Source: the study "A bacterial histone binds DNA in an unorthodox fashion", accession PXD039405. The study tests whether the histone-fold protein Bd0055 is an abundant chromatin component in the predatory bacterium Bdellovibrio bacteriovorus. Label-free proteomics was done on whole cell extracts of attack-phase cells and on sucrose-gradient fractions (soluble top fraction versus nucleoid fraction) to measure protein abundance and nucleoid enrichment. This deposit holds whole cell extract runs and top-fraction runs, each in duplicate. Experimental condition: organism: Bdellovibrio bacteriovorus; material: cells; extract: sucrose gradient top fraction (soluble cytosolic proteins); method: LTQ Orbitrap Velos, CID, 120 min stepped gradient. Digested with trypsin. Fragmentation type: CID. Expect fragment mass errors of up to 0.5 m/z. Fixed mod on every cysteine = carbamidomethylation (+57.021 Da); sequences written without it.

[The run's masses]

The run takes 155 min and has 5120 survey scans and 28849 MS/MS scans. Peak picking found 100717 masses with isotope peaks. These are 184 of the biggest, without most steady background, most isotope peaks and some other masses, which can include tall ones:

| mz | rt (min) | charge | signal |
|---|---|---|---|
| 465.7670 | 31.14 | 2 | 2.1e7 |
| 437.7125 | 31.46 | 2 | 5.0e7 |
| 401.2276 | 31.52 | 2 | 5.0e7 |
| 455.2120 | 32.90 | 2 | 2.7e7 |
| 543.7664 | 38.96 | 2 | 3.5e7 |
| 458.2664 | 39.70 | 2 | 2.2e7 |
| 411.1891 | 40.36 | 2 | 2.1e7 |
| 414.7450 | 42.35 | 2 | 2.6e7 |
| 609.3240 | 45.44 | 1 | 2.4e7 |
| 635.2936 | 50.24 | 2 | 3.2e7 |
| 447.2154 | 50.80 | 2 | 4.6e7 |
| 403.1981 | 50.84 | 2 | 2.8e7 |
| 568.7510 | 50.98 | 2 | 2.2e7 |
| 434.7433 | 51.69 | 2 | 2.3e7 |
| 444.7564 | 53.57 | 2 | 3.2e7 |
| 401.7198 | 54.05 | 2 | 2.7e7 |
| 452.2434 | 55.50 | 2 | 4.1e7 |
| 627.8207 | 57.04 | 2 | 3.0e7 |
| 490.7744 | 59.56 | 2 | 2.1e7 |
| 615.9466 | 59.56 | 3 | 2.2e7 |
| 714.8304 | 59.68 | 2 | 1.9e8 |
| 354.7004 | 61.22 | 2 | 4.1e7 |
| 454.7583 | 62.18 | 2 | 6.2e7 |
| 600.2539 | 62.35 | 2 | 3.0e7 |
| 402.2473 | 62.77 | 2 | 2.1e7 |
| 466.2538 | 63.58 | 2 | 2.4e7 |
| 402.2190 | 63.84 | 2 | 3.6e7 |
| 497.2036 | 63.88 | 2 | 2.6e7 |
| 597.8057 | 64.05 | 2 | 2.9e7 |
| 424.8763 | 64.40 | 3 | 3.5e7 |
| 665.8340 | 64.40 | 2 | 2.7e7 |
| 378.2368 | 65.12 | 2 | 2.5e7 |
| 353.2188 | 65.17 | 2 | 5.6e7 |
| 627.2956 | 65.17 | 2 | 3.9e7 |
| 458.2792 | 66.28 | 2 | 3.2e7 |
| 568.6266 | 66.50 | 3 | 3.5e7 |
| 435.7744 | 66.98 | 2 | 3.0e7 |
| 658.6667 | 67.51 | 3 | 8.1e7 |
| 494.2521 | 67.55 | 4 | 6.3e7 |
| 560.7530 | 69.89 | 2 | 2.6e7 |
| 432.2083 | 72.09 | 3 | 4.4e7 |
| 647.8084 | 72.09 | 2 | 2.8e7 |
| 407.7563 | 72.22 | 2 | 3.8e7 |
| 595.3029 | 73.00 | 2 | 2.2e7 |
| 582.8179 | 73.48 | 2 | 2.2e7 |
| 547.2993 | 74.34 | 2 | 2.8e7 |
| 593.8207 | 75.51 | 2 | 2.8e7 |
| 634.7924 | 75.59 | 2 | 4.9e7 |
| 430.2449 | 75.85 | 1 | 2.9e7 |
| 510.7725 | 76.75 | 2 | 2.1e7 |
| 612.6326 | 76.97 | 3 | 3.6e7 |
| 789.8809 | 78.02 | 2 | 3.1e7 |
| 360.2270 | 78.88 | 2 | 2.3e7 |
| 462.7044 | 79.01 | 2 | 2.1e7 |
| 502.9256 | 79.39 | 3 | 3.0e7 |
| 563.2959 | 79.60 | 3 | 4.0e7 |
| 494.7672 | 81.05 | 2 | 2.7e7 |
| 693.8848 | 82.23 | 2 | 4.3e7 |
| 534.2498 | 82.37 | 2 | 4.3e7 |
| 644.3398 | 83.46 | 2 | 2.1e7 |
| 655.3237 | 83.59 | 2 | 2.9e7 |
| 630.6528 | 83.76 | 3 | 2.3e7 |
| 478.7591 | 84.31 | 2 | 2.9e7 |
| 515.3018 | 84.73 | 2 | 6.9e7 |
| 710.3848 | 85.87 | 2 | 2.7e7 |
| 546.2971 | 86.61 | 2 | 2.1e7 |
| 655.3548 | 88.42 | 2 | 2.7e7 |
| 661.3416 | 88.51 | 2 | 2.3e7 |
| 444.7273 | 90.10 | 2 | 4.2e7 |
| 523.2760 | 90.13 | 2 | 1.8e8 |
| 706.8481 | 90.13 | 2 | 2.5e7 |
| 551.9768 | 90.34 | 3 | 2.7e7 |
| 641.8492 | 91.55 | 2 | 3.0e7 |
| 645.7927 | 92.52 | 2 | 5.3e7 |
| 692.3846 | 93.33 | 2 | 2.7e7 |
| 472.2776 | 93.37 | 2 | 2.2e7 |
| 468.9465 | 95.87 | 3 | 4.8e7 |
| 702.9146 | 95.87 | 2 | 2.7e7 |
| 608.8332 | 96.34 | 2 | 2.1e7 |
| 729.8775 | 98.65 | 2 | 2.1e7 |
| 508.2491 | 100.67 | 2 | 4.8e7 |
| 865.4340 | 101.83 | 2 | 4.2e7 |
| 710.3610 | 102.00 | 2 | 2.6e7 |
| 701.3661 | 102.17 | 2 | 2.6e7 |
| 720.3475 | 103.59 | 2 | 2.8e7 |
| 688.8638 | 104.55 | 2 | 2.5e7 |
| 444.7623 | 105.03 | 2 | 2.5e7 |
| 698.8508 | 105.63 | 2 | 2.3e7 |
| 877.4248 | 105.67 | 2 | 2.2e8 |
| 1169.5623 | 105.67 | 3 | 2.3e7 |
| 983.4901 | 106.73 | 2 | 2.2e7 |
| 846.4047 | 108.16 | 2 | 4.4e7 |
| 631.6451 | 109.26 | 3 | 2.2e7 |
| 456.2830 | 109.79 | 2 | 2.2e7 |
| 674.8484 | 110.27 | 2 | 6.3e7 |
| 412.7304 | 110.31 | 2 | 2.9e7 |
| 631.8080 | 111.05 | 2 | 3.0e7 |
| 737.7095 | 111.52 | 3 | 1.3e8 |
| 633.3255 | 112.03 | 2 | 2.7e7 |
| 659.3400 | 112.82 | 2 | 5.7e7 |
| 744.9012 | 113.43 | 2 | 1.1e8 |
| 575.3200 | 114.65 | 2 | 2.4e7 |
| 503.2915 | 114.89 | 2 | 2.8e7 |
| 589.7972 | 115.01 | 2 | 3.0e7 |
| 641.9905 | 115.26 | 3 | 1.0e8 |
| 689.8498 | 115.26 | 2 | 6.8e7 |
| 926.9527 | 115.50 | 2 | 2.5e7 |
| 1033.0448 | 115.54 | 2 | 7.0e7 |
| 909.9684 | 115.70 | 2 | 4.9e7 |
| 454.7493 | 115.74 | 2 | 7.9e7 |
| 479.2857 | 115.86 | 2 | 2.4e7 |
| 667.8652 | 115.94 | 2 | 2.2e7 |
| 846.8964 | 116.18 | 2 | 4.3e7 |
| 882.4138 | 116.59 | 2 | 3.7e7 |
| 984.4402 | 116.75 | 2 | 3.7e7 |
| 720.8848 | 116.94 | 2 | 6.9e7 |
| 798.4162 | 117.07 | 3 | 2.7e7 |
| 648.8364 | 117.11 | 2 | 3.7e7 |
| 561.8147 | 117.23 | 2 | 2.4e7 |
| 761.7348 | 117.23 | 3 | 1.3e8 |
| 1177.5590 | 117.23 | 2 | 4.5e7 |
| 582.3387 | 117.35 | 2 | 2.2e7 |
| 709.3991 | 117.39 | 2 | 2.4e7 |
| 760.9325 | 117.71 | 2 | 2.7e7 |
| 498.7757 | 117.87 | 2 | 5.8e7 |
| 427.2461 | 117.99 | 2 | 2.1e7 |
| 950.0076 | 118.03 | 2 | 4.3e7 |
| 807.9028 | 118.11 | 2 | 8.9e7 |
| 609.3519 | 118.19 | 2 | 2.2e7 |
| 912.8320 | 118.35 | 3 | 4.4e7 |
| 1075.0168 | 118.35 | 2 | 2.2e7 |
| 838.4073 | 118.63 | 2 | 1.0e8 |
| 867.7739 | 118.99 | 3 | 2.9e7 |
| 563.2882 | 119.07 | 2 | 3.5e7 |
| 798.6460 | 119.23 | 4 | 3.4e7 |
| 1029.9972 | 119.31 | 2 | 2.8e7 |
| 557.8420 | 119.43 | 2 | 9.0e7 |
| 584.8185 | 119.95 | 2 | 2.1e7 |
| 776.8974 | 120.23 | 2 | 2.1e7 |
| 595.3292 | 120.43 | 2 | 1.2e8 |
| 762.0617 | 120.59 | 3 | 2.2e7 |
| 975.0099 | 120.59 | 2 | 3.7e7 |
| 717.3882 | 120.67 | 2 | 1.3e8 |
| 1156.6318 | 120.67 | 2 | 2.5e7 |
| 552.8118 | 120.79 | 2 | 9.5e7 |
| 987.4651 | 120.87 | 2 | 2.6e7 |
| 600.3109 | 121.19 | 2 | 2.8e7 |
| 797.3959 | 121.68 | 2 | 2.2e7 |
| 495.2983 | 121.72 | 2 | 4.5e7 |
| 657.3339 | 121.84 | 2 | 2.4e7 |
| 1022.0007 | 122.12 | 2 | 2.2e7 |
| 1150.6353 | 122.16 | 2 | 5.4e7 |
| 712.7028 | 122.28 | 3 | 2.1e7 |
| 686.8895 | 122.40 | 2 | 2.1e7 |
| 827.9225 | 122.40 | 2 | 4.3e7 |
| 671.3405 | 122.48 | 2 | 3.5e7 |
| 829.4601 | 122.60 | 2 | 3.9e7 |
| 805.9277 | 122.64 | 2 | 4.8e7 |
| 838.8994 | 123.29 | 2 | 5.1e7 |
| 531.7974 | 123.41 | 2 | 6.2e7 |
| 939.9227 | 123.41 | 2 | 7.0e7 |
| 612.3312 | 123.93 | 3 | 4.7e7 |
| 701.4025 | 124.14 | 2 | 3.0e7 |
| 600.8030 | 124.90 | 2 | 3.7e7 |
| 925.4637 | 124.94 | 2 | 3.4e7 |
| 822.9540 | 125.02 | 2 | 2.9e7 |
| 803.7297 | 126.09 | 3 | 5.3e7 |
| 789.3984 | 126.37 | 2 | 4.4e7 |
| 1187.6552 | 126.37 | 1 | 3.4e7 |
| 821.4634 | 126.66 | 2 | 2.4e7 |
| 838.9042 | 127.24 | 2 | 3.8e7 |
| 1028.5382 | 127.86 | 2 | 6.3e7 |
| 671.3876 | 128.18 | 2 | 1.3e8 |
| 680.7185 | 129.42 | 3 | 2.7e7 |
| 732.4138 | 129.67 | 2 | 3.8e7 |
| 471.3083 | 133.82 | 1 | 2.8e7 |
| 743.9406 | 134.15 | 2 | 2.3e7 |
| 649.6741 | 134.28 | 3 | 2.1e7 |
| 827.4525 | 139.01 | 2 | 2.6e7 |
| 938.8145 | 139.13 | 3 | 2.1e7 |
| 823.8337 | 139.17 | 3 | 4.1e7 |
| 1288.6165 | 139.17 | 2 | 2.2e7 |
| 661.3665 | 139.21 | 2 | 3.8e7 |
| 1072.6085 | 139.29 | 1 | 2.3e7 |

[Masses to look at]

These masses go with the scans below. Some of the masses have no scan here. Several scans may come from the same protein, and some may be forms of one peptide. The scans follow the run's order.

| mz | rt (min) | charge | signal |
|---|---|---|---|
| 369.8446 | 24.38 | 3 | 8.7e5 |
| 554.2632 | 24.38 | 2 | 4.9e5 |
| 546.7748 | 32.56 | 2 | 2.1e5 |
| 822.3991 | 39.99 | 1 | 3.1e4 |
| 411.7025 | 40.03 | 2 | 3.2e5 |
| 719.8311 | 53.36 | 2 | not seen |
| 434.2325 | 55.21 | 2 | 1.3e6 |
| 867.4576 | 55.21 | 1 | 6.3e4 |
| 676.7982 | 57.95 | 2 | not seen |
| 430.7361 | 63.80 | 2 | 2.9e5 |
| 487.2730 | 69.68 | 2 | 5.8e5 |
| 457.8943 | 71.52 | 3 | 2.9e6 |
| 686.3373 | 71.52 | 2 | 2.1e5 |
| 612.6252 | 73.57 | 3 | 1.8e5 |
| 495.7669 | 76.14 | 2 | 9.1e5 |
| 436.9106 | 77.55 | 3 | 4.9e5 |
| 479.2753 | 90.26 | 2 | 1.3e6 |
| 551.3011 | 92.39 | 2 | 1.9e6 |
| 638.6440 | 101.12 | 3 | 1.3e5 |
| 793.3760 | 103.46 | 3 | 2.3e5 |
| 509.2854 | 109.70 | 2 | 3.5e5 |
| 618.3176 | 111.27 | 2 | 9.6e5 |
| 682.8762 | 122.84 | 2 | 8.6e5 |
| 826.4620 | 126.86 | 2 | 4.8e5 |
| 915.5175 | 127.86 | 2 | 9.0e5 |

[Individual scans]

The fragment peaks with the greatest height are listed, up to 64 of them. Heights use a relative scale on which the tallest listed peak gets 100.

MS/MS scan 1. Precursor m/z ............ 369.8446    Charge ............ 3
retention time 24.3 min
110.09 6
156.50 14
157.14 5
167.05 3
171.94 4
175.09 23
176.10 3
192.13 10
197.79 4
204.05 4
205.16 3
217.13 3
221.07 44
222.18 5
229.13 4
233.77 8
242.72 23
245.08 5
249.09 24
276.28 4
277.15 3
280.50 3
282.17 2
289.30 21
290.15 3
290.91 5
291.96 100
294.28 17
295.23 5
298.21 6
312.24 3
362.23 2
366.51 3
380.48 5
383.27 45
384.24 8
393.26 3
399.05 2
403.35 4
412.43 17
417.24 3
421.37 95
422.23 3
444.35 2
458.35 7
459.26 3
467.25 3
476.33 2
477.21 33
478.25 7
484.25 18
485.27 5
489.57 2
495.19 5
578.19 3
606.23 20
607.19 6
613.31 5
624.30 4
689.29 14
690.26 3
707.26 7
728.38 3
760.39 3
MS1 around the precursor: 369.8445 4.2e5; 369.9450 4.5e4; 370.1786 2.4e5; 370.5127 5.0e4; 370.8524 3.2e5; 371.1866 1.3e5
Peptide: EHLDETAHR
Chance of being right: 99%
Source protein: Glutamine--tRNA ligase (glnS, Q6MN89)
Fragment assignments: immonium H 110.09 | y1 175.09 | y3²⁺ 192.13 | y4²⁺ 242.72 | b2-H2O 249.09 | y2-H2O 294.28 | y2 312.24 | y3 383.27 | y3+i 384.24 | y7-H2O²⁺ 412.43 | y7²⁺ 421.37 | b4-H2O 477.21 | b4-H2O+i 478.25 | y4 484.25 | y4+i 485.27 | b4 495.19 | b5-H2O 606.23 | b5-H2O+i 607.19 | y5 613.31 | b5 624.30 | y6 728.38

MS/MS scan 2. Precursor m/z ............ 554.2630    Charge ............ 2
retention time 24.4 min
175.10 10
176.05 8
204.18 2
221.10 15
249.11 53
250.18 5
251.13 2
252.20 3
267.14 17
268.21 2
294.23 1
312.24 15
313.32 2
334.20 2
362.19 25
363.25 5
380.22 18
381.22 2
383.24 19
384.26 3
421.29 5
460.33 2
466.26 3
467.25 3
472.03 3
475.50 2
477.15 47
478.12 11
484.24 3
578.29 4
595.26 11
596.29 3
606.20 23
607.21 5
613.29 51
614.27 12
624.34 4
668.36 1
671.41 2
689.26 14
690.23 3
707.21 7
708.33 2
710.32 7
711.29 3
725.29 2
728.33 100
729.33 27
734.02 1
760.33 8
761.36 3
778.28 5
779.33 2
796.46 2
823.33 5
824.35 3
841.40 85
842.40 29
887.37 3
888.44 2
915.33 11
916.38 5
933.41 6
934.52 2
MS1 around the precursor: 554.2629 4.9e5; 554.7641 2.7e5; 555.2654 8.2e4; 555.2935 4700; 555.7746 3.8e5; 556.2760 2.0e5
The same neutral mass as scan 1, at another charge and at about the same time. Shared peaks include scan 1's b5, y1, y2, y3, y4, y5, y6 and y7²⁺.
Peptide: EHLDETAHR
Chance of being right: 99%
Source protein: Glutamine--tRNA ligase (glnS, Q6MN89)
Fragment assignments: y1 175.10 | b2-H2O 249.11 | b2 267.14 | y2 312.24 | b3-H2O 362.19 | b3-H2O+i 363.25 | b3 380.22 | b3+i 381.22 | y3 383.24 | y3+i 384.26 | y7²⁺ 421.29 | y4-H2O 466.26 | b4-H2O 477.15 | b4-H2O+i 478.12 | y4 484.24 | y5-H2O 595.26 | b5-H2O 606.20 | b5-H2O+i 607.21 | y5 613.29 | y5+i 614.27 | b5 624.34 | b6-H2O 707.21 | b6-H2O+i 708.33 | y6-H2O 710.32 | b6 725.29 | y6 728.33 | y6+i 729.33 | b7-H2O 778.28 | b7-H2O+i 779.33 | b7 796.46 | y7-H2O 823.33 | y7 841.40 | y7+i 842.40 | b8-H2O 915.33 | b8-H2O+i 916.38 | b8 933.41 | b8+i 934.52

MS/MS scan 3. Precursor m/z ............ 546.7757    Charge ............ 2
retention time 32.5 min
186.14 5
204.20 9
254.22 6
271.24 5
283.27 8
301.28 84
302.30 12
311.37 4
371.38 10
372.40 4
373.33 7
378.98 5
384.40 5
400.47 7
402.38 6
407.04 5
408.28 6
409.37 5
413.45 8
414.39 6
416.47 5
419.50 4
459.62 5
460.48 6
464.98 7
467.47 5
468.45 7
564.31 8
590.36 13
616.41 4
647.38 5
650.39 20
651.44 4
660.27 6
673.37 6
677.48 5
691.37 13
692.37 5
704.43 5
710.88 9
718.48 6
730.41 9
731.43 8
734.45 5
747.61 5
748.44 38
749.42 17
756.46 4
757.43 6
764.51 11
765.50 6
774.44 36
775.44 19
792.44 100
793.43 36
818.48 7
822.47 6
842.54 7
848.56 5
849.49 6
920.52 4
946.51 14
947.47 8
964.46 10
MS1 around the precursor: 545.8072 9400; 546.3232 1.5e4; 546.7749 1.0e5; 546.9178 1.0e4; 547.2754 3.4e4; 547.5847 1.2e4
Peptide: NRGDFTTPGK
Chance of being right: 99%
Source protein: Glutamine--tRNA ligase (glnS, Q6MN89)
Fragment assignments: y2-H2O 186.14 | y2 204.20 | b2-NH3 254.22 | b2 271.24 | y3-H2O 283.27 | y3 301.28 | y4 402.38 | b5 590.36 | y6 650.39 | y6+i 651.44 | b6-H2O 673.37 | b6 691.37 | b6+i 692.37 | y7-NH3 748.44 | y7-NH3+i 749.42 | a7 764.51 | b7-H2O 774.44 | b7 792.44 | b7+i 793.43 | y8 822.47 | b9 946.51 | b9+i 947.47

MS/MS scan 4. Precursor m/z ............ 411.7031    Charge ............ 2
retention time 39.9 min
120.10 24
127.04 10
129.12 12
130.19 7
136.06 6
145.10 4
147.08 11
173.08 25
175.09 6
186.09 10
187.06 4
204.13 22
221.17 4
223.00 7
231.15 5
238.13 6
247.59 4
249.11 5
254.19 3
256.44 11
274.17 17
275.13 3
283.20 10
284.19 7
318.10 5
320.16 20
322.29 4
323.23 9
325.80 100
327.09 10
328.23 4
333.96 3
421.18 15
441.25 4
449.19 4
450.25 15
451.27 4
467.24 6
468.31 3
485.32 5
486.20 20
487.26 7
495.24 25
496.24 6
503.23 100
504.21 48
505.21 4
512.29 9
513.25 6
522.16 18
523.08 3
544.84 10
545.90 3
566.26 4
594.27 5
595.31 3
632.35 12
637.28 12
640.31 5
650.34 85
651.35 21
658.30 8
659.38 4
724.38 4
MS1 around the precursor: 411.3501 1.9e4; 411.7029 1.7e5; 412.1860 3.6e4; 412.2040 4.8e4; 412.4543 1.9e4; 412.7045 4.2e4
Relative to scan 3, this peptide measures about 270.15 Da lighter. The peaks in common include that scan's y2 and y6. Shifted by that mass: scan 3's b5 to 320.16 (b3 here), b6 to 421.18 (b4 here), b7 to 522.16 (b5 here).
Peptide: GDFTTPGK
Chance of being right: 99%
Source protein: Glutamine--tRNA ligase (glnS, Q6MN89)
Fragment assignments: immonium F 120.10 | y1-H2O 129.12 | a2 145.10 | y1 147.08 | b2 173.08 | y2-H2O 186.09 | y2 204.13 | y3-H2O 283.20 | b3 320.16 | y6²⁺ 325.80 | b4 421.18 | y5-H2O 485.32 | y5-NH3 486.20 | y5-NH3+i 487.26 | y5 503.23 | b5 522.16 | b5+i 523.08 | y6-H2O 632.35 | y6 650.34 | y6+i 651.35 | b7-H2O 658.30 | b7-H2O+i 659.38

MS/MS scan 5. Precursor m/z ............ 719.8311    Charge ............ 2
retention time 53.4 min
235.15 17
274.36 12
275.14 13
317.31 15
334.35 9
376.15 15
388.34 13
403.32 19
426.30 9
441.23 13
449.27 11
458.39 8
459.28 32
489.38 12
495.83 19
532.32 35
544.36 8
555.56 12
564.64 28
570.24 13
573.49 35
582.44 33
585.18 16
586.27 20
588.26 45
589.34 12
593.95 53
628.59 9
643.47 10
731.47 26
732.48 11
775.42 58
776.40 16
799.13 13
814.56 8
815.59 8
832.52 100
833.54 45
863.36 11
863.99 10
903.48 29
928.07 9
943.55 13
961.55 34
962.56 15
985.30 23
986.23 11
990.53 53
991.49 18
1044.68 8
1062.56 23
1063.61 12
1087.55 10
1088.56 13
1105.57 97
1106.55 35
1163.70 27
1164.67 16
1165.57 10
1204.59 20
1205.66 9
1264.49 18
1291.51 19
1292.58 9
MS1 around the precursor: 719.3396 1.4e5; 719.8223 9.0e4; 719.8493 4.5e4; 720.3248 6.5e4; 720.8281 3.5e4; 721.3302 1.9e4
Peptide: AYVDSQNEEEVR
Chance of being right: 99%
Source protein: Glutamine--tRNA ligase (glnS, Q6MN89)
Fragment assignments: b2 235.15 | y2 274.36 | b3 334.35 | y6²⁺ 388.34 | y3 403.32 | b4 449.27 | y8²⁺ 495.83 | y4 532.32 | y9-H2O²⁺ 544.36 | y10-H2O²⁺ 593.95 | y6 775.42 | y6+i 776.40 | y7 903.48 | y8 990.53 | y8+i 991.49 | y9-H2O 1087.55 | y9 1105.57 | y9+i 1106.55 | y10 1204.59 | y10+i 1205.66 | b11 1264.49

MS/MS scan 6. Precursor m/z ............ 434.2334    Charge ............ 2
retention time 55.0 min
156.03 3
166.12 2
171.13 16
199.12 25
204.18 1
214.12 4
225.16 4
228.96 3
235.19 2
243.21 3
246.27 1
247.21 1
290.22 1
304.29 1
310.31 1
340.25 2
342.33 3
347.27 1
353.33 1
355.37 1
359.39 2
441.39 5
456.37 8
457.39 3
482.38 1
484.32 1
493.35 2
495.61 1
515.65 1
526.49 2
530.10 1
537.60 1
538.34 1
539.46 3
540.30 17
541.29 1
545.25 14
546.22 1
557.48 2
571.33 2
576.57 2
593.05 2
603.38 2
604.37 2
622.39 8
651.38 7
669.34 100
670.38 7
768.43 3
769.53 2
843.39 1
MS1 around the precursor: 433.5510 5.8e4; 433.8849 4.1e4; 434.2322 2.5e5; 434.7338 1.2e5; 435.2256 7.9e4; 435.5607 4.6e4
Peptide: VVELPSSH
Chance of being right: 99%
Source protein: Glutamine--tRNA ligase (glnS, Q6MN89)
Fragment assignments: y1 156.03 | a2 171.13 | b2 199.12 | y4²⁺ 214.12 | y2-H2O 225.16 | y2 243.21 | b4 441.39 | y5 540.30 | y5+i 541.29 | y6-H2O 651.38 | y6 669.34 | y6+i 670.38 | y7 768.43 | y7+i 769.53

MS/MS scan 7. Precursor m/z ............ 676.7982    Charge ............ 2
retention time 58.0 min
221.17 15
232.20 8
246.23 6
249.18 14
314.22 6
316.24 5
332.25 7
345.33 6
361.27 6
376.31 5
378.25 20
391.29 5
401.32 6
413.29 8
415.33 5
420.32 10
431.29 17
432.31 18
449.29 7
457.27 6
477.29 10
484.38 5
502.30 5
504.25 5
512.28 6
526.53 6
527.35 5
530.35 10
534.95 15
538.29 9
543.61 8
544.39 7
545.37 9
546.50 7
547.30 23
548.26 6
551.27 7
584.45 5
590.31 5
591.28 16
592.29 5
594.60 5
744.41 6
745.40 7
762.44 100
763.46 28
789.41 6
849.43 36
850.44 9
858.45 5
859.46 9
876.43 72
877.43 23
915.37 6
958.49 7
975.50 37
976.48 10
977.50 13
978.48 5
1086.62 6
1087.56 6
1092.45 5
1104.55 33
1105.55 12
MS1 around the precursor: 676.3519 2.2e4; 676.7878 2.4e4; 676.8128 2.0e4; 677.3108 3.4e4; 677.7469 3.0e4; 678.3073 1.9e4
Peptide: IDM[+15.9949]QSPNMNMR
Chance of being right: 90%
Source protein: Glutamine--tRNA ligase (glnS, Q6MN89)
Fragment assignments: b3 376.31 | y3 420.32 | b4 504.25 | y4 551.27 | b5 591.28 | b5+i 592.29 | y6-H2O 744.41 | y6-NH3 745.40 | y6 762.44 | y6+i 763.46 | y7 849.43 | y7+i 850.44 | b8-H2O 915.37 | y8 977.50 | y8+i 978.48

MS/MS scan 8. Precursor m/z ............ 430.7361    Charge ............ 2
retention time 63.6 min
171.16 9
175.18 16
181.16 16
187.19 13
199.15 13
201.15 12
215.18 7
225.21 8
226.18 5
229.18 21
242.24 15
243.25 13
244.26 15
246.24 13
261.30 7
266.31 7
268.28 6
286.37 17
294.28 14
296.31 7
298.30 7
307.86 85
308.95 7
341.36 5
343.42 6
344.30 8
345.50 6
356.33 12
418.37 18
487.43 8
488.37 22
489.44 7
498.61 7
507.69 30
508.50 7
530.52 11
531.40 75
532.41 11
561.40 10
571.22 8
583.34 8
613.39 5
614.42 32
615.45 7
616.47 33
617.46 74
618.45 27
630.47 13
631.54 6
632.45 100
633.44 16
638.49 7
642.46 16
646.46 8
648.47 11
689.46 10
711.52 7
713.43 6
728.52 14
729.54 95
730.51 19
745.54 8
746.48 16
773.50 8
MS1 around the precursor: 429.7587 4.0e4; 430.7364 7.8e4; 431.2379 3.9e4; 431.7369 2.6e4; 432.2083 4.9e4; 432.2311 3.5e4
Peptide: MPTISGVR
Chance of being right: 85%
Source protein: Glutamine--tRNA ligase (glnS, Q6MN89)
Fragment assignments: y1 175.18 | a2 201.15 | b2 229.18 | y5²⁺ 266.31 | y6-H2O²⁺ 307.86 | y4 418.37 | y5 531.40 | y5+i 532.41 | y6 632.45 | y6+i 633.44 | y7-H2O 711.52 | y7 729.54 | y7+i 730.51

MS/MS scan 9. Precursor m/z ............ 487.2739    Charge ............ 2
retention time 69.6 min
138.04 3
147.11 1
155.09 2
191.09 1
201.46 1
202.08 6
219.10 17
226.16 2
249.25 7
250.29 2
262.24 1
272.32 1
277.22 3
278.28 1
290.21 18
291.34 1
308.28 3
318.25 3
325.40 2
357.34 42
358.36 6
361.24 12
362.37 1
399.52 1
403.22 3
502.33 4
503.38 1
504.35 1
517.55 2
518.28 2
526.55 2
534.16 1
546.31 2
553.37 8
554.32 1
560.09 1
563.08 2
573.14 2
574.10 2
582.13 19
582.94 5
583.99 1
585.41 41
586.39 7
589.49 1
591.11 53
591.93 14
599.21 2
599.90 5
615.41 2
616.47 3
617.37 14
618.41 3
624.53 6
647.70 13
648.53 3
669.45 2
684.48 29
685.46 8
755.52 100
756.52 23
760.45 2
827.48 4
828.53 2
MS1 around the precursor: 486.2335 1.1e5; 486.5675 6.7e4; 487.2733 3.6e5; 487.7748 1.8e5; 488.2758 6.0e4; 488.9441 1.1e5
Peptide: AM[+15.9949]AVLDPIK
Chance of being right: 99%
Source protein: Glutamine--tRNA ligase (glnS, Q6MN89)
Fragment assignments: b2-NH3 202.08 | b2 219.10 | b3 290.21 | y3 357.34 | y3+i 358.36 | a4 361.24 | b5 502.33 | b5+i 503.38 | y5 585.41 | y5+i 586.39 | b6 617.37 | b6+i 618.41 | y6 684.48 | y6+i 685.46 | y7 755.52 | y7+i 756.52 | b8 827.48 | b8+i 828.53

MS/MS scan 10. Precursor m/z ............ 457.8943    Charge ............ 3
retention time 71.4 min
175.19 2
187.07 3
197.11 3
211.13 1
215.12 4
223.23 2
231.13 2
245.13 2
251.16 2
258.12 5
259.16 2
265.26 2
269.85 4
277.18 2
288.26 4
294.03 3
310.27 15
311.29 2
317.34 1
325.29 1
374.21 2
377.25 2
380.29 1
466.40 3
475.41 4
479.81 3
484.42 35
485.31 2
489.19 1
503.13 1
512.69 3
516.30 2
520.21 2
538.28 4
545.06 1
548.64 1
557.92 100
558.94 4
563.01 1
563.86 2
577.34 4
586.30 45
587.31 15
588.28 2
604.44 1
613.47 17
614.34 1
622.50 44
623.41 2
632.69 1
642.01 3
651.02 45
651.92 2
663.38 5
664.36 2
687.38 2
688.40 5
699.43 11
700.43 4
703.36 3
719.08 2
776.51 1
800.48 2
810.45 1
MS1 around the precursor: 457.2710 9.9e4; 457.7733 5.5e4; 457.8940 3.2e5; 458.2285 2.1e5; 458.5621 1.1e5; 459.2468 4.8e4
Peptide: AGEFDEGQHILR
Chance of being right: 99%
Source protein: Glutamine--tRNA ligase (glnS, Q6MN89)
Fragment assignments: b3 258.12 | y2 288.26 | y8²⁺ 484.42 | y4 538.28 | y9²⁺ 557.92 | y10-H2O²⁺ 613.47 | y10²⁺ 622.50 | y11²⁺ 651.02

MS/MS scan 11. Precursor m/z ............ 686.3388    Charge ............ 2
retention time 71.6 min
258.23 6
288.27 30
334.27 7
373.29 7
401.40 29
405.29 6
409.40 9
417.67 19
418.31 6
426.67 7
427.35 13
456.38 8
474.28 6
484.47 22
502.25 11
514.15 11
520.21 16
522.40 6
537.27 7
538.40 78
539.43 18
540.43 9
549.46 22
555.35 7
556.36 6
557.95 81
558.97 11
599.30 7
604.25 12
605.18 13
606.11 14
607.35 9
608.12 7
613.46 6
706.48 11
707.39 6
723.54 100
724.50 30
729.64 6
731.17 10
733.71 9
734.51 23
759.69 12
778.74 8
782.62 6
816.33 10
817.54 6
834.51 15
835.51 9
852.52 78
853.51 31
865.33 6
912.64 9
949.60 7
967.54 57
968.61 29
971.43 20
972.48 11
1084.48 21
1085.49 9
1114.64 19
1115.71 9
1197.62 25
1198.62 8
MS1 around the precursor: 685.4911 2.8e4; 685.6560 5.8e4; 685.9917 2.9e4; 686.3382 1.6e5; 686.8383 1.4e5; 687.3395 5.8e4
Same neutral mass as scan 10, in a different charge state and at about the same time. Shared peaks include scan 10's b3, y2, y4, y8²⁺ and y9²⁺.
Peptide: AGEFDEGQHILR
Chance of being right: 99%
Source protein: Glutamine--tRNA ligase (glnS, Q6MN89)
Fragment assignments: b3 258.23 | y2 288.27 | y3 401.40 | b4 405.29 | y8²⁺ 484.47 | b5-H2O 502.25 | b5 520.21 | y4 538.40 | y4+i 539.43 | y9²⁺ 557.95 | b11²⁺ 599.30 | y10-H2O²⁺ 613.46 | y6-NH3 706.48 | y6-NH3+i 707.39 | y6 723.54 | y6+i 724.50 | b8-H2O 816.33 | y7-H2O or b8 834.51 | y7 852.52 | y7+i 853.51 | y8-H2O 949.60 | y8 967.54 | y8+i 968.61 | b9 971.43 | b9+i 972.48 | b10 1084.48 | b10+i 1085.49 | y9 1114.64 | y9+i 1115.71 | b11 1197.62 | b11+i 1198.62

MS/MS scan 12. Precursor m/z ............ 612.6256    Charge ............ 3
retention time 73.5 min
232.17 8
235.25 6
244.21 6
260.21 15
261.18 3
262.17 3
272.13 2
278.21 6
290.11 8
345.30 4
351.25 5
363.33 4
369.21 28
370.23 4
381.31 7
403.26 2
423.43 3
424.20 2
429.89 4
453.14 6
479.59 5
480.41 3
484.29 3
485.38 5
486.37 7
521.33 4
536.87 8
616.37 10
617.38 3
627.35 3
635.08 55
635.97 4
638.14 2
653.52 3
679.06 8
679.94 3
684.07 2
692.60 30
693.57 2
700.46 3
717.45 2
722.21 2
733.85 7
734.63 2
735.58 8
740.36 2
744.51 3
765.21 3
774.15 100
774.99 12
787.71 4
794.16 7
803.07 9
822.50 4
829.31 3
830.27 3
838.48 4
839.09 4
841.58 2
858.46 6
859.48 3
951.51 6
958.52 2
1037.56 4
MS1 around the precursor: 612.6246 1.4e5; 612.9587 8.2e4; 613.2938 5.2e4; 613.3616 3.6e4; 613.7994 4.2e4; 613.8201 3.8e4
Peptide: CEYDPVTLGGKPTADGR
Chance of being right: 99%
Source protein: Glutamine--tRNA ligase (glnS, Q6MN89)
Fragment assignments: y2 232.17 | y5²⁺ 260.21 | b2-H2O 272.13 | b2 290.11 | y9²⁺ 429.89 | b3 453.14 | y10²⁺ 486.37 | y11²⁺ 536.87 | y6 616.37 | y6+i 617.38 | y13²⁺ 635.08 | y14²⁺ 692.60 | y7 744.51 | y15²⁺ 774.15 | b15²⁺ 803.07 | y16²⁺ 838.48 | y9 858.46 | y9+i 859.48

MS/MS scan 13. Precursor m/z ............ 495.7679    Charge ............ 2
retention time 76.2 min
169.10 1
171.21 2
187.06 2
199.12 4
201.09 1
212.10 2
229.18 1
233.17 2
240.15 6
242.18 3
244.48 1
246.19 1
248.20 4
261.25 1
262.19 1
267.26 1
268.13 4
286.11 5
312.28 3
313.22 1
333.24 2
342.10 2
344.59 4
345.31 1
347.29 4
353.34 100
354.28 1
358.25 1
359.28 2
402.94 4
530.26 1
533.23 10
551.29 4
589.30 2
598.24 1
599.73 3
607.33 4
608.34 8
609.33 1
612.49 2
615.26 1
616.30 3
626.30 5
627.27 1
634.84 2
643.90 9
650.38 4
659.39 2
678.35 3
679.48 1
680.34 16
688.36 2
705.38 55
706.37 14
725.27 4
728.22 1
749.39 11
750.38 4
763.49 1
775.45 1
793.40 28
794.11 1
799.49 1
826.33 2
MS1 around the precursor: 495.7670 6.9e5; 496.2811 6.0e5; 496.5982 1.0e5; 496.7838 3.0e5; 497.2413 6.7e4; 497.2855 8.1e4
Peptide: EGVPNFVTK
Chance of being right: 98%
Source protein: Thiol:disulfide interchange protein tlpA (resA, Q6MJ38)
Fragment assignments: b2 187.06 | y2 248.20 | b3-H2O 268.13 | b3 286.11 | y3 347.29 | y6²⁺ 353.34 | y5 608.34 | y5+i 609.33 | a6 616.30 | b6-H2O 626.30 | y6-NH3 688.36 | y6 705.38 | y6+i 706.37 | b7-H2O 725.27 | b8-H2O 826.33

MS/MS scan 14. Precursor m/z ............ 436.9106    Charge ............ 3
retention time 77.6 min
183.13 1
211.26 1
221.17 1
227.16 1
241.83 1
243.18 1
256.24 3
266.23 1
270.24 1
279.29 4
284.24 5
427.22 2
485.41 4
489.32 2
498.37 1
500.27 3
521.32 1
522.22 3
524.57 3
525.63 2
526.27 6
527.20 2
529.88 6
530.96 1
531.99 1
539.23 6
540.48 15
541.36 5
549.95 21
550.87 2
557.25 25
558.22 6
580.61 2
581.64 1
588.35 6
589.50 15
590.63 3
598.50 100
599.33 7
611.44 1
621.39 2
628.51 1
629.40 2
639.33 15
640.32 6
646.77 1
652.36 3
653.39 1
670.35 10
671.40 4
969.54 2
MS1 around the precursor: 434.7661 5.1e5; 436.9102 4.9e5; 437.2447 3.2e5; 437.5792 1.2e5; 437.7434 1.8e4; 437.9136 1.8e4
Peptide: LPESLVLGTDHK
Chance of being right: 99%
Source protein: Thiol:disulfide interchange protein tlpA (resA, Q6MJ38)
Fragment assignments: y5²⁺ 279.29 | y2 284.24 | y9²⁺ 485.41 | y4 500.27 | b5-H2O 522.22 | y5-H2O 539.23 | y10²⁺ 549.95 | y5 557.25 | y5+i 558.22 | y11-H2O²⁺ 589.50 | y11²⁺ 598.50 | b6-H2O 621.39 | b6 639.33 | b6+i 640.32 | y6-H2O 652.36 | y6-H2O+i 653.39 | y6 670.35 | y6+i 671.40 | y9 969.54

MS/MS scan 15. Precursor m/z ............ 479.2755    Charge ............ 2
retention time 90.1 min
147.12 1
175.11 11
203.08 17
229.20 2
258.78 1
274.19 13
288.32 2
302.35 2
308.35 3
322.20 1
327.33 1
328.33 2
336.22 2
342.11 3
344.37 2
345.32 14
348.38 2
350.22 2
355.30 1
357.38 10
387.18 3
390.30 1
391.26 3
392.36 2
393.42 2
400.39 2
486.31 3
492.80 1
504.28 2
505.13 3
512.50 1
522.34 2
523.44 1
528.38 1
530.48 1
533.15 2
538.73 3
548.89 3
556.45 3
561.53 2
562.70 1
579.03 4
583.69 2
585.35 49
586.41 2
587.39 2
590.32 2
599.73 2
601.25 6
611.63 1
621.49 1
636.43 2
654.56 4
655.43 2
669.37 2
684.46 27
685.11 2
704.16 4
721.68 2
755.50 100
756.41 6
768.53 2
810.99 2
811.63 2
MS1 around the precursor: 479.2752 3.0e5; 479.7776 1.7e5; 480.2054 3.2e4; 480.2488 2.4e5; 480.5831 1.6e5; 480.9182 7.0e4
Relative to scan 9, the neutral mass is about 16.00 Da lighter. The peaks in common include that scan's y3, y5, y6 and y7. Shifted by that mass: that scan's b2 to 203.08, b3 to 274.19, b5 to 486.31, b6 to 601.25.
Peptide: AMAVLDPIK
Chance of being right: 99%
Source protein: Glutamine--tRNA ligase (glnS, Q6MN89)
Fragment assignments: a2 175.11 | b2 203.08 | b3 274.19 | a4 345.32 | y3 357.38 | b5 486.31 | y5 585.35 | y5+i 586.41 | b6 601.25 | y6 684.46 | y7 755.50 | y7+i 756.41

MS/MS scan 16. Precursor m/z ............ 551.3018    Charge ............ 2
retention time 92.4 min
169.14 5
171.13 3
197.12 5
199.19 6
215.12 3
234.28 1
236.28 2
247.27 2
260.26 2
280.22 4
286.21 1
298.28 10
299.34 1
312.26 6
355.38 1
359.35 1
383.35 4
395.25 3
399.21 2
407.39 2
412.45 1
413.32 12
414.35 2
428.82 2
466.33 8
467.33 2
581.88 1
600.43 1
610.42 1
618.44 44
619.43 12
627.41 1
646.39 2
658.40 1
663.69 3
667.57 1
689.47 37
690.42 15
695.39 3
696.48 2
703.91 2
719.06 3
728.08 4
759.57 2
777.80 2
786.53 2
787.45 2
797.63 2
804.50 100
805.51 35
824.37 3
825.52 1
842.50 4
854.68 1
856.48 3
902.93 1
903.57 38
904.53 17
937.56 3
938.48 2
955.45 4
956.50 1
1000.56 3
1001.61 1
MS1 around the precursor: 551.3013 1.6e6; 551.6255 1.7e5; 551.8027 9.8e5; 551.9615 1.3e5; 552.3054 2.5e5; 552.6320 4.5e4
Peptide: TPVDAPNFLK
Chance of being right: 99%
Source protein: Glutamine--tRNA ligase (glnS, Q6MN89)
Fragment assignments: a2 171.13 | b2 199.19 | y2 260.26 | b3-H2O 280.22 | b3 298.28 | b4-H2O 395.25 | y3 407.39 | b4 413.32 | b4+i 414.35 | b5-H2O 466.33 | b5-H2O+i 467.33 | y5 618.44 | y5+i 619.43 | y6 689.47 | y6+i 690.42 | b7 695.39 | b7+i 696.48 | y7 804.50 | y7+i 805.51 | b8-H2O 824.37 | b8 842.50 | y8 903.57 | y8+i 904.53 | b9-H2O 937.56 | b9 955.45 | b9+i 956.50 | y9 1000.56 | y9+i 1001.61

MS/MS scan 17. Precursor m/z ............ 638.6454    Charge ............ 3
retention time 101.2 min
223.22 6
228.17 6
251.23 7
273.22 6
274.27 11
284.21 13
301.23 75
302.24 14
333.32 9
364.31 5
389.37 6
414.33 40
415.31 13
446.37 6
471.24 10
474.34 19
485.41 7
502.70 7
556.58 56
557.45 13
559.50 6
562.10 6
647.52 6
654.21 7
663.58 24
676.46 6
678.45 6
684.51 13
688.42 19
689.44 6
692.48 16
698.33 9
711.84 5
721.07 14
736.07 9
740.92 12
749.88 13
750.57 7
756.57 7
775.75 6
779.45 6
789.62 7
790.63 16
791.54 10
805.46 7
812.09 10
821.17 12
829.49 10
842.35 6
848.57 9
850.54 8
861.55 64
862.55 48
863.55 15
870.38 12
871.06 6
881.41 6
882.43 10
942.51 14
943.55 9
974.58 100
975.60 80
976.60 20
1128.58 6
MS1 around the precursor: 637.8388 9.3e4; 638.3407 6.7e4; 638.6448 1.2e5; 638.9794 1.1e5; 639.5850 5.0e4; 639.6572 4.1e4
Peptide: GIVHWVSATDCVDAEVR
Chance of being right: 99%
Source protein: Glutamine--tRNA ligase (glnS, Q6MN89)
Fragment assignments: y2 274.27 | b4-H2O 389.37 | y4 474.34 | b12²⁺ 663.58 | y6 688.42 | y6+i 689.44 | b6 692.48 | b13-H2O²⁺ 711.84 | b13²⁺ 721.07 | b14²⁺ 756.57 | b7 779.45 | b15-H2O²⁺ 812.09 | b15²⁺ 821.17 | y7 848.57 | b8 850.54 | b16-H2O²⁺ 861.55 | b16²⁺ 870.38

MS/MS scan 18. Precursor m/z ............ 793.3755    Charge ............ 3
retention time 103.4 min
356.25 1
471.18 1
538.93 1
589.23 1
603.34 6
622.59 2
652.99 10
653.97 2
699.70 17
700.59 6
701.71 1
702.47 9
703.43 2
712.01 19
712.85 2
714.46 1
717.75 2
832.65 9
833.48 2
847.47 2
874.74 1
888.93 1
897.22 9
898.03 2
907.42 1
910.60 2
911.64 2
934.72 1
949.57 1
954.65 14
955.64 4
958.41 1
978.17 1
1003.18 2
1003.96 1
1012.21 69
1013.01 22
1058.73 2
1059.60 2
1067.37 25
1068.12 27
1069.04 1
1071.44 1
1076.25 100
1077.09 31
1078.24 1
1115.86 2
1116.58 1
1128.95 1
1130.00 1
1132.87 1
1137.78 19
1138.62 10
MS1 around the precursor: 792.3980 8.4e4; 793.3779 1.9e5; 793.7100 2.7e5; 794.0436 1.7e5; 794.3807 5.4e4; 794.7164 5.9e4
Peptide: NLQDDEFLVVENDREQAESK
Chance of being right: 99%
Source protein: Putative tRNA/rRNA methyltransferase (trmH, Q6MMA4)
Fragment assignments: y10²⁺ 603.34 | y11²⁺ 652.99 | b12-H2O²⁺ 699.70 | y12²⁺ 702.47 | y18-H2O³⁺ or y18-NH3³⁺ 712.01 | y18³⁺ 717.75 | y14²⁺ 832.65 | y15²⁺ 897.22 | y16²⁺ 954.65 | y17²⁺ 1012.21 | y9-NH3 1059.60 | y18-H2O²⁺ or y18-NH3²⁺ 1067.37 | y18²⁺ or y9 1076.25

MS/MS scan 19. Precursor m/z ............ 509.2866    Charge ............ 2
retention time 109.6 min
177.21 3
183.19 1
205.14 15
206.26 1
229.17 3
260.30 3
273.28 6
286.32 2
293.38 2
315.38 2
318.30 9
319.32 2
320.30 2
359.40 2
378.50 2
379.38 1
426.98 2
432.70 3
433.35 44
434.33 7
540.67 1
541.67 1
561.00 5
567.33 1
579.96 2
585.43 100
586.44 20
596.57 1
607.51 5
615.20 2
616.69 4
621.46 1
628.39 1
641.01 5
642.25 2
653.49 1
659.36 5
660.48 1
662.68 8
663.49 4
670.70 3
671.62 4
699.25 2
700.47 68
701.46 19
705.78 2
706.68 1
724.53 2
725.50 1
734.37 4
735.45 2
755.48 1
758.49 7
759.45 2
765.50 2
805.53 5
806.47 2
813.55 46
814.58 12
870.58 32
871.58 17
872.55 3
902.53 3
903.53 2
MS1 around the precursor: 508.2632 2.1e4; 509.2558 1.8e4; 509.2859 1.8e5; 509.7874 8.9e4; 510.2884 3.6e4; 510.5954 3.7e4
Peptide: FGLDPEVLK
Chance of being right: 99%
Source protein: Putative tRNA/rRNA methyltransferase (trmH, Q6MMA4)
Fragment assignments: a2 177.21 | b2 205.14 | y2 260.30 | y5²⁺ 293.38 | b3 318.30 | b4 433.35 | b4+i 434.33 | y5 585.43 | y5+i 586.44 | b6 659.36 | b6+i 660.48 | y6 700.47 | y6+i 701.46 | b7 758.49 | b7+i 759.45 | y7 813.55 | y7+i 814.58 | y8 870.58 | b8 871.58 | b8+i 872.55

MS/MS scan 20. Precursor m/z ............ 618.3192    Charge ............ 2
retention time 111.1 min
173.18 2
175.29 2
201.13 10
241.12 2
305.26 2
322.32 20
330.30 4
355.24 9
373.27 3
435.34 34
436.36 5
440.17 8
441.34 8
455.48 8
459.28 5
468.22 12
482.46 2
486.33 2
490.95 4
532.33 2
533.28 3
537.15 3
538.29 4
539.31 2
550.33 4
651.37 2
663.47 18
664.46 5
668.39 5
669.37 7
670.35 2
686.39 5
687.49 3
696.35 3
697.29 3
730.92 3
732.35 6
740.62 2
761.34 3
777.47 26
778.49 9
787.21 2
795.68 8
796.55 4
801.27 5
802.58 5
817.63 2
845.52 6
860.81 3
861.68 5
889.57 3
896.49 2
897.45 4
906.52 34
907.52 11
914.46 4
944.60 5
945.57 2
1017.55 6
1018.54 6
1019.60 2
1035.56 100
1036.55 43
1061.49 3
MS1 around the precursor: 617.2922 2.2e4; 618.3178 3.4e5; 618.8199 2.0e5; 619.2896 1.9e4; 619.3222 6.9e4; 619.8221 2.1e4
Peptide: TVEENLDLFR
Chance of being right: 99%
Source protein: Glutamine--tRNA ligase (glnS, Q6MN89)
Fragment assignments: a2 173.18 | y1 175.29 | b2 201.13 | y2-NH3 305.26 | y2 322.32 | b3 330.30 | y3 435.34 | y3+i 436.36 | b4 459.28 | y4-H2O 532.33 | y4-NH3 533.28 | y4 550.33 | y5 663.47 | y5+i 664.46 | b6-H2O 668.39 | b6-NH3 669.37 | b6-NH3+i 670.35 | b6 686.39 | y6 777.47 | y6+i 778.49 | y7-NH3 889.57 | b8-H2O 896.49 | b8-NH3 897.45 | y7 906.52 | y7+i 907.52 | b8 914.46 | y8-H2O 1017.55 | y8 1035.56 | y8+i 1036.55 | b9 1061.49

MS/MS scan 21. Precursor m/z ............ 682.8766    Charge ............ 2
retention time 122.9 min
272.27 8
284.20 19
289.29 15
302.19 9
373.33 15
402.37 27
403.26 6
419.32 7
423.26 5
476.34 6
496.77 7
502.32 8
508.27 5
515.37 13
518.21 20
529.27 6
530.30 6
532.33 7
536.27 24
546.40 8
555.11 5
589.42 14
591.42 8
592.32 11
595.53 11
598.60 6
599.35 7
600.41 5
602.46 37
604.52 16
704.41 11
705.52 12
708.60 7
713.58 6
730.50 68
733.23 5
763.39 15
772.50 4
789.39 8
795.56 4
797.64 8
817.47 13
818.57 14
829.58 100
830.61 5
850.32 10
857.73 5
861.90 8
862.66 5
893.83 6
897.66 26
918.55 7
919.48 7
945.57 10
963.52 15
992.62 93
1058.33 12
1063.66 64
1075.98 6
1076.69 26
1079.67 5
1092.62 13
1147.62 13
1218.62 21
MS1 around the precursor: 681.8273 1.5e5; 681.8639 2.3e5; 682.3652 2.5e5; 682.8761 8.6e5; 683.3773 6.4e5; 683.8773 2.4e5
Peptide: DSVAYVQSLLAAK
Chance of being right: 99%
Source protein: Thiol:disulfide interchange protein tlpA (resA, Q6MJ38)
Fragment assignments: y3-NH3 272.27 | b3-H2O 284.20 | y3 289.29 | b3 302.19 | b4 373.33 | y4 402.37 | y4+i 403.26 | y9²⁺ 496.77 | a5 508.27 | y5 515.37 | b5-H2O 518.21 | y10²⁺ 532.33 | b5 536.27 | y6 602.46 | y7 730.50 | b7 763.39 | y8 829.58 | y8+i 830.61 | b8 850.32 | b9-H2O 945.57 | b9 963.52 | y9 992.62 | y10 1063.66 | b10 1076.69 | b11 1147.62 | b12 1218.62

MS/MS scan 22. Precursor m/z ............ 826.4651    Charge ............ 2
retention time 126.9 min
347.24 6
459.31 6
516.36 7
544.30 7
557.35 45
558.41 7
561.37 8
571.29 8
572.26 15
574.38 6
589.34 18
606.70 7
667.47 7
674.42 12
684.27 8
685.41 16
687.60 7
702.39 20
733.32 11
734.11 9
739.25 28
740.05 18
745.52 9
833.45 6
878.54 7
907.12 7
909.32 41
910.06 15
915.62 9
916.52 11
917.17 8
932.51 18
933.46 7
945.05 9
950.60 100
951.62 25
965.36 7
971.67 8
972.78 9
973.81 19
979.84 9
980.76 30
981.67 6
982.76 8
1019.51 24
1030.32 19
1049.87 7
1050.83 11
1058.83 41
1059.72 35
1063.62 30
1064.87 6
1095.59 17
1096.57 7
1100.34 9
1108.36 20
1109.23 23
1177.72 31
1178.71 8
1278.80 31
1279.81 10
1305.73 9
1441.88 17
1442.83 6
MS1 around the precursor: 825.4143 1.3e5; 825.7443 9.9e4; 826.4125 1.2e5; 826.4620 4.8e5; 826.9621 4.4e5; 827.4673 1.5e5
Peptide: LPYTNIMVYPLLSK
Chance of being right: 99%
Source protein: Asparaginase (aspG, Q6MHB7)
Fragment assignments: y3 347.24 | y5 557.35 | y5+i 558.41 | a5 561.37 | b5-H2O 571.29 | b5-NH3 572.26 | b5 589.34 | a6 674.42 | b6-H2O 684.27 | b6-NH3 685.41 | b6 702.39 | b7 833.45 | b8 932.51 | y8 950.60 | y8+i 951.62 | y9 1063.62 | b9 1095.59 | b9+i 1096.57 | y10 1177.72 | y10+i 1178.71 | y11 1278.80 | y11+i 1279.81 | b11 1305.73 | y12 1441.88 | y12+i 1442.83

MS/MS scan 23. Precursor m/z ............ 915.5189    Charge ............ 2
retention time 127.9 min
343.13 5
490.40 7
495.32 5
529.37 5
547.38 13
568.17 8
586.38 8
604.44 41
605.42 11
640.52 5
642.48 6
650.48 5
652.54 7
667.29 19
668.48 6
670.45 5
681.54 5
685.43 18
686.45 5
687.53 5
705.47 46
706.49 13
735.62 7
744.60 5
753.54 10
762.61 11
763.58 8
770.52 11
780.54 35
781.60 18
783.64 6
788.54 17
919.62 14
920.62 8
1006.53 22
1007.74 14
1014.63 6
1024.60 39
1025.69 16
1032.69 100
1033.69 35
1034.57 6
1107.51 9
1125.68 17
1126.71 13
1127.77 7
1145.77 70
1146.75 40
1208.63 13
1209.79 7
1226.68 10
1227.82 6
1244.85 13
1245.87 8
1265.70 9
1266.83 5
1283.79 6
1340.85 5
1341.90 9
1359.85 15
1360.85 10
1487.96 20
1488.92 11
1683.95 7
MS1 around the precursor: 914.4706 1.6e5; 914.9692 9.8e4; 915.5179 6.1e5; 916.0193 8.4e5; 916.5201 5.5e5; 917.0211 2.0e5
Peptide: GTAIQDVIIITTGGTIEK
Chance of being right: 99%
Source protein: Asparaginase (aspG, Q6MHB7)
Fragment assignments: y4 490.40 | y5-H2O 529.37 | y5 547.38 | b6 586.38 | y6 604.44 | y6+i 605.42 | b7-H2O 667.29 | b7 685.43 | b7+i 686.45 | y7 705.47 | y7+i 706.49 | y14-H2O²⁺ 735.62 | y14²⁺ 744.60 | a8 770.52 | b8-H2O 780.54 | b8-H2O+i 781.60 | y8-H2O 788.54 | y9 919.62 | y9+i 920.62 | y10-H2O 1014.63 | b10 1024.60 | b10+i 1025.69 | y10 1032.69 | y10+i 1033.69 | b11 1125.68 | b11+i 1126.71 | y11 1145.77 | y11+i 1146.75 | b12 1226.68 | y12 1244.85 | y12+i 1245.87 | b13-H2O 1265.70 | b13 1283.79 | b14 1340.85 | y13-H2O 1341.90 | y13 1359.85 | y13+i 1360.85 | y14 1487.96 | y14+i 1488.92 | b17 1683.95

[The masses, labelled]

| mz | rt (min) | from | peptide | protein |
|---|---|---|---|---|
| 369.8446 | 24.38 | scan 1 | EHLDETAHR | glnS |
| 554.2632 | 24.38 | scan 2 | EHLDETAHR | glnS |
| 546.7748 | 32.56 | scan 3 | NRGDFTTPGK | glnS |
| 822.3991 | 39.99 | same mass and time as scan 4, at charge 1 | GDFTTPGK | glnS |
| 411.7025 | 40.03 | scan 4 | GDFTTPGK | glnS |
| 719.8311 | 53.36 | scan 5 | AYVDSQNEEEVR | glnS |
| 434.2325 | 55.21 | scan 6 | VVELPSSH | glnS |
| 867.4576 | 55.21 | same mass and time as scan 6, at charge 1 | VVELPSSH | glnS |
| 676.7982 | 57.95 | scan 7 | IDM[+15.9949]QSPNMNMR | glnS |
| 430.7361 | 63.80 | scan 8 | MPTISGVR | glnS |
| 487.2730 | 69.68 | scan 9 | AM[+15.9949]AVLDPIK | glnS |
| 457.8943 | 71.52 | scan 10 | AGEFDEGQHILR | glnS |
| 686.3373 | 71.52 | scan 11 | AGEFDEGQHILR | glnS |
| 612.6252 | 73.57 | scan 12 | CEYDPVTLGGKPTADGR | glnS |
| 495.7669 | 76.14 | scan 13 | EGVPNFVTK | resA |
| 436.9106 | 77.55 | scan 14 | LPESLVLGTDHK | resA |
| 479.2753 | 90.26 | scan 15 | AMAVLDPIK | glnS |
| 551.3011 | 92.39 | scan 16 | TPVDAPNFLK | glnS |
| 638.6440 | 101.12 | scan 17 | GIVHWVSATDCVDAEVR | glnS |
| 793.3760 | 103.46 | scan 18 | NLQDDEFLVVENDREQAESK | trmH |
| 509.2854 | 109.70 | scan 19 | FGLDPEVLK | trmH |
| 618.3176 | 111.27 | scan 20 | TVEENLDLFR | glnS |
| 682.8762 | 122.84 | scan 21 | DSVAYVQSLLAAK | resA |
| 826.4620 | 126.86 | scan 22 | LPYTNIMVYPLLSK | aspG |
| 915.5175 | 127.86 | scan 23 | GTAIQDVIIITTGGTIEK | aspG |

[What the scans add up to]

- Scans 1, 2, 3, 4, 5, 6, 7, 8, 9, 10, 11, 12, 15, 16, 17 and 20: 13 peptides of Glutamine--tRNA ligase (glnS, Q6MN89). These scans cover residues 12-21, 129-140, 142-151, 159-168, 172-183, 186-196, 300-307, 343-360, 446-462, 466-482 and 557-564 of its 564 residues.
- Scans 13, 14 and 21: 3 peptides of Thiol:disulfide interchange protein tlpA (resA, Q6MJ38). These scans cover residues 53-61, 156-167 and 182-194 of its 197 residues.
- Scans 18 and 19: 2 peptides of Putative tRNA/rRNA methyltransferase (trmH, Q6MMA4). These scans cover residues 86-105 and 213-221 of its 258 residues.
- Scans 22 and 23: 2 peptides of Asparaginase (aspG, Q6MHB7). These scans cover residues 2-19 and 45-58 of its 172 residues.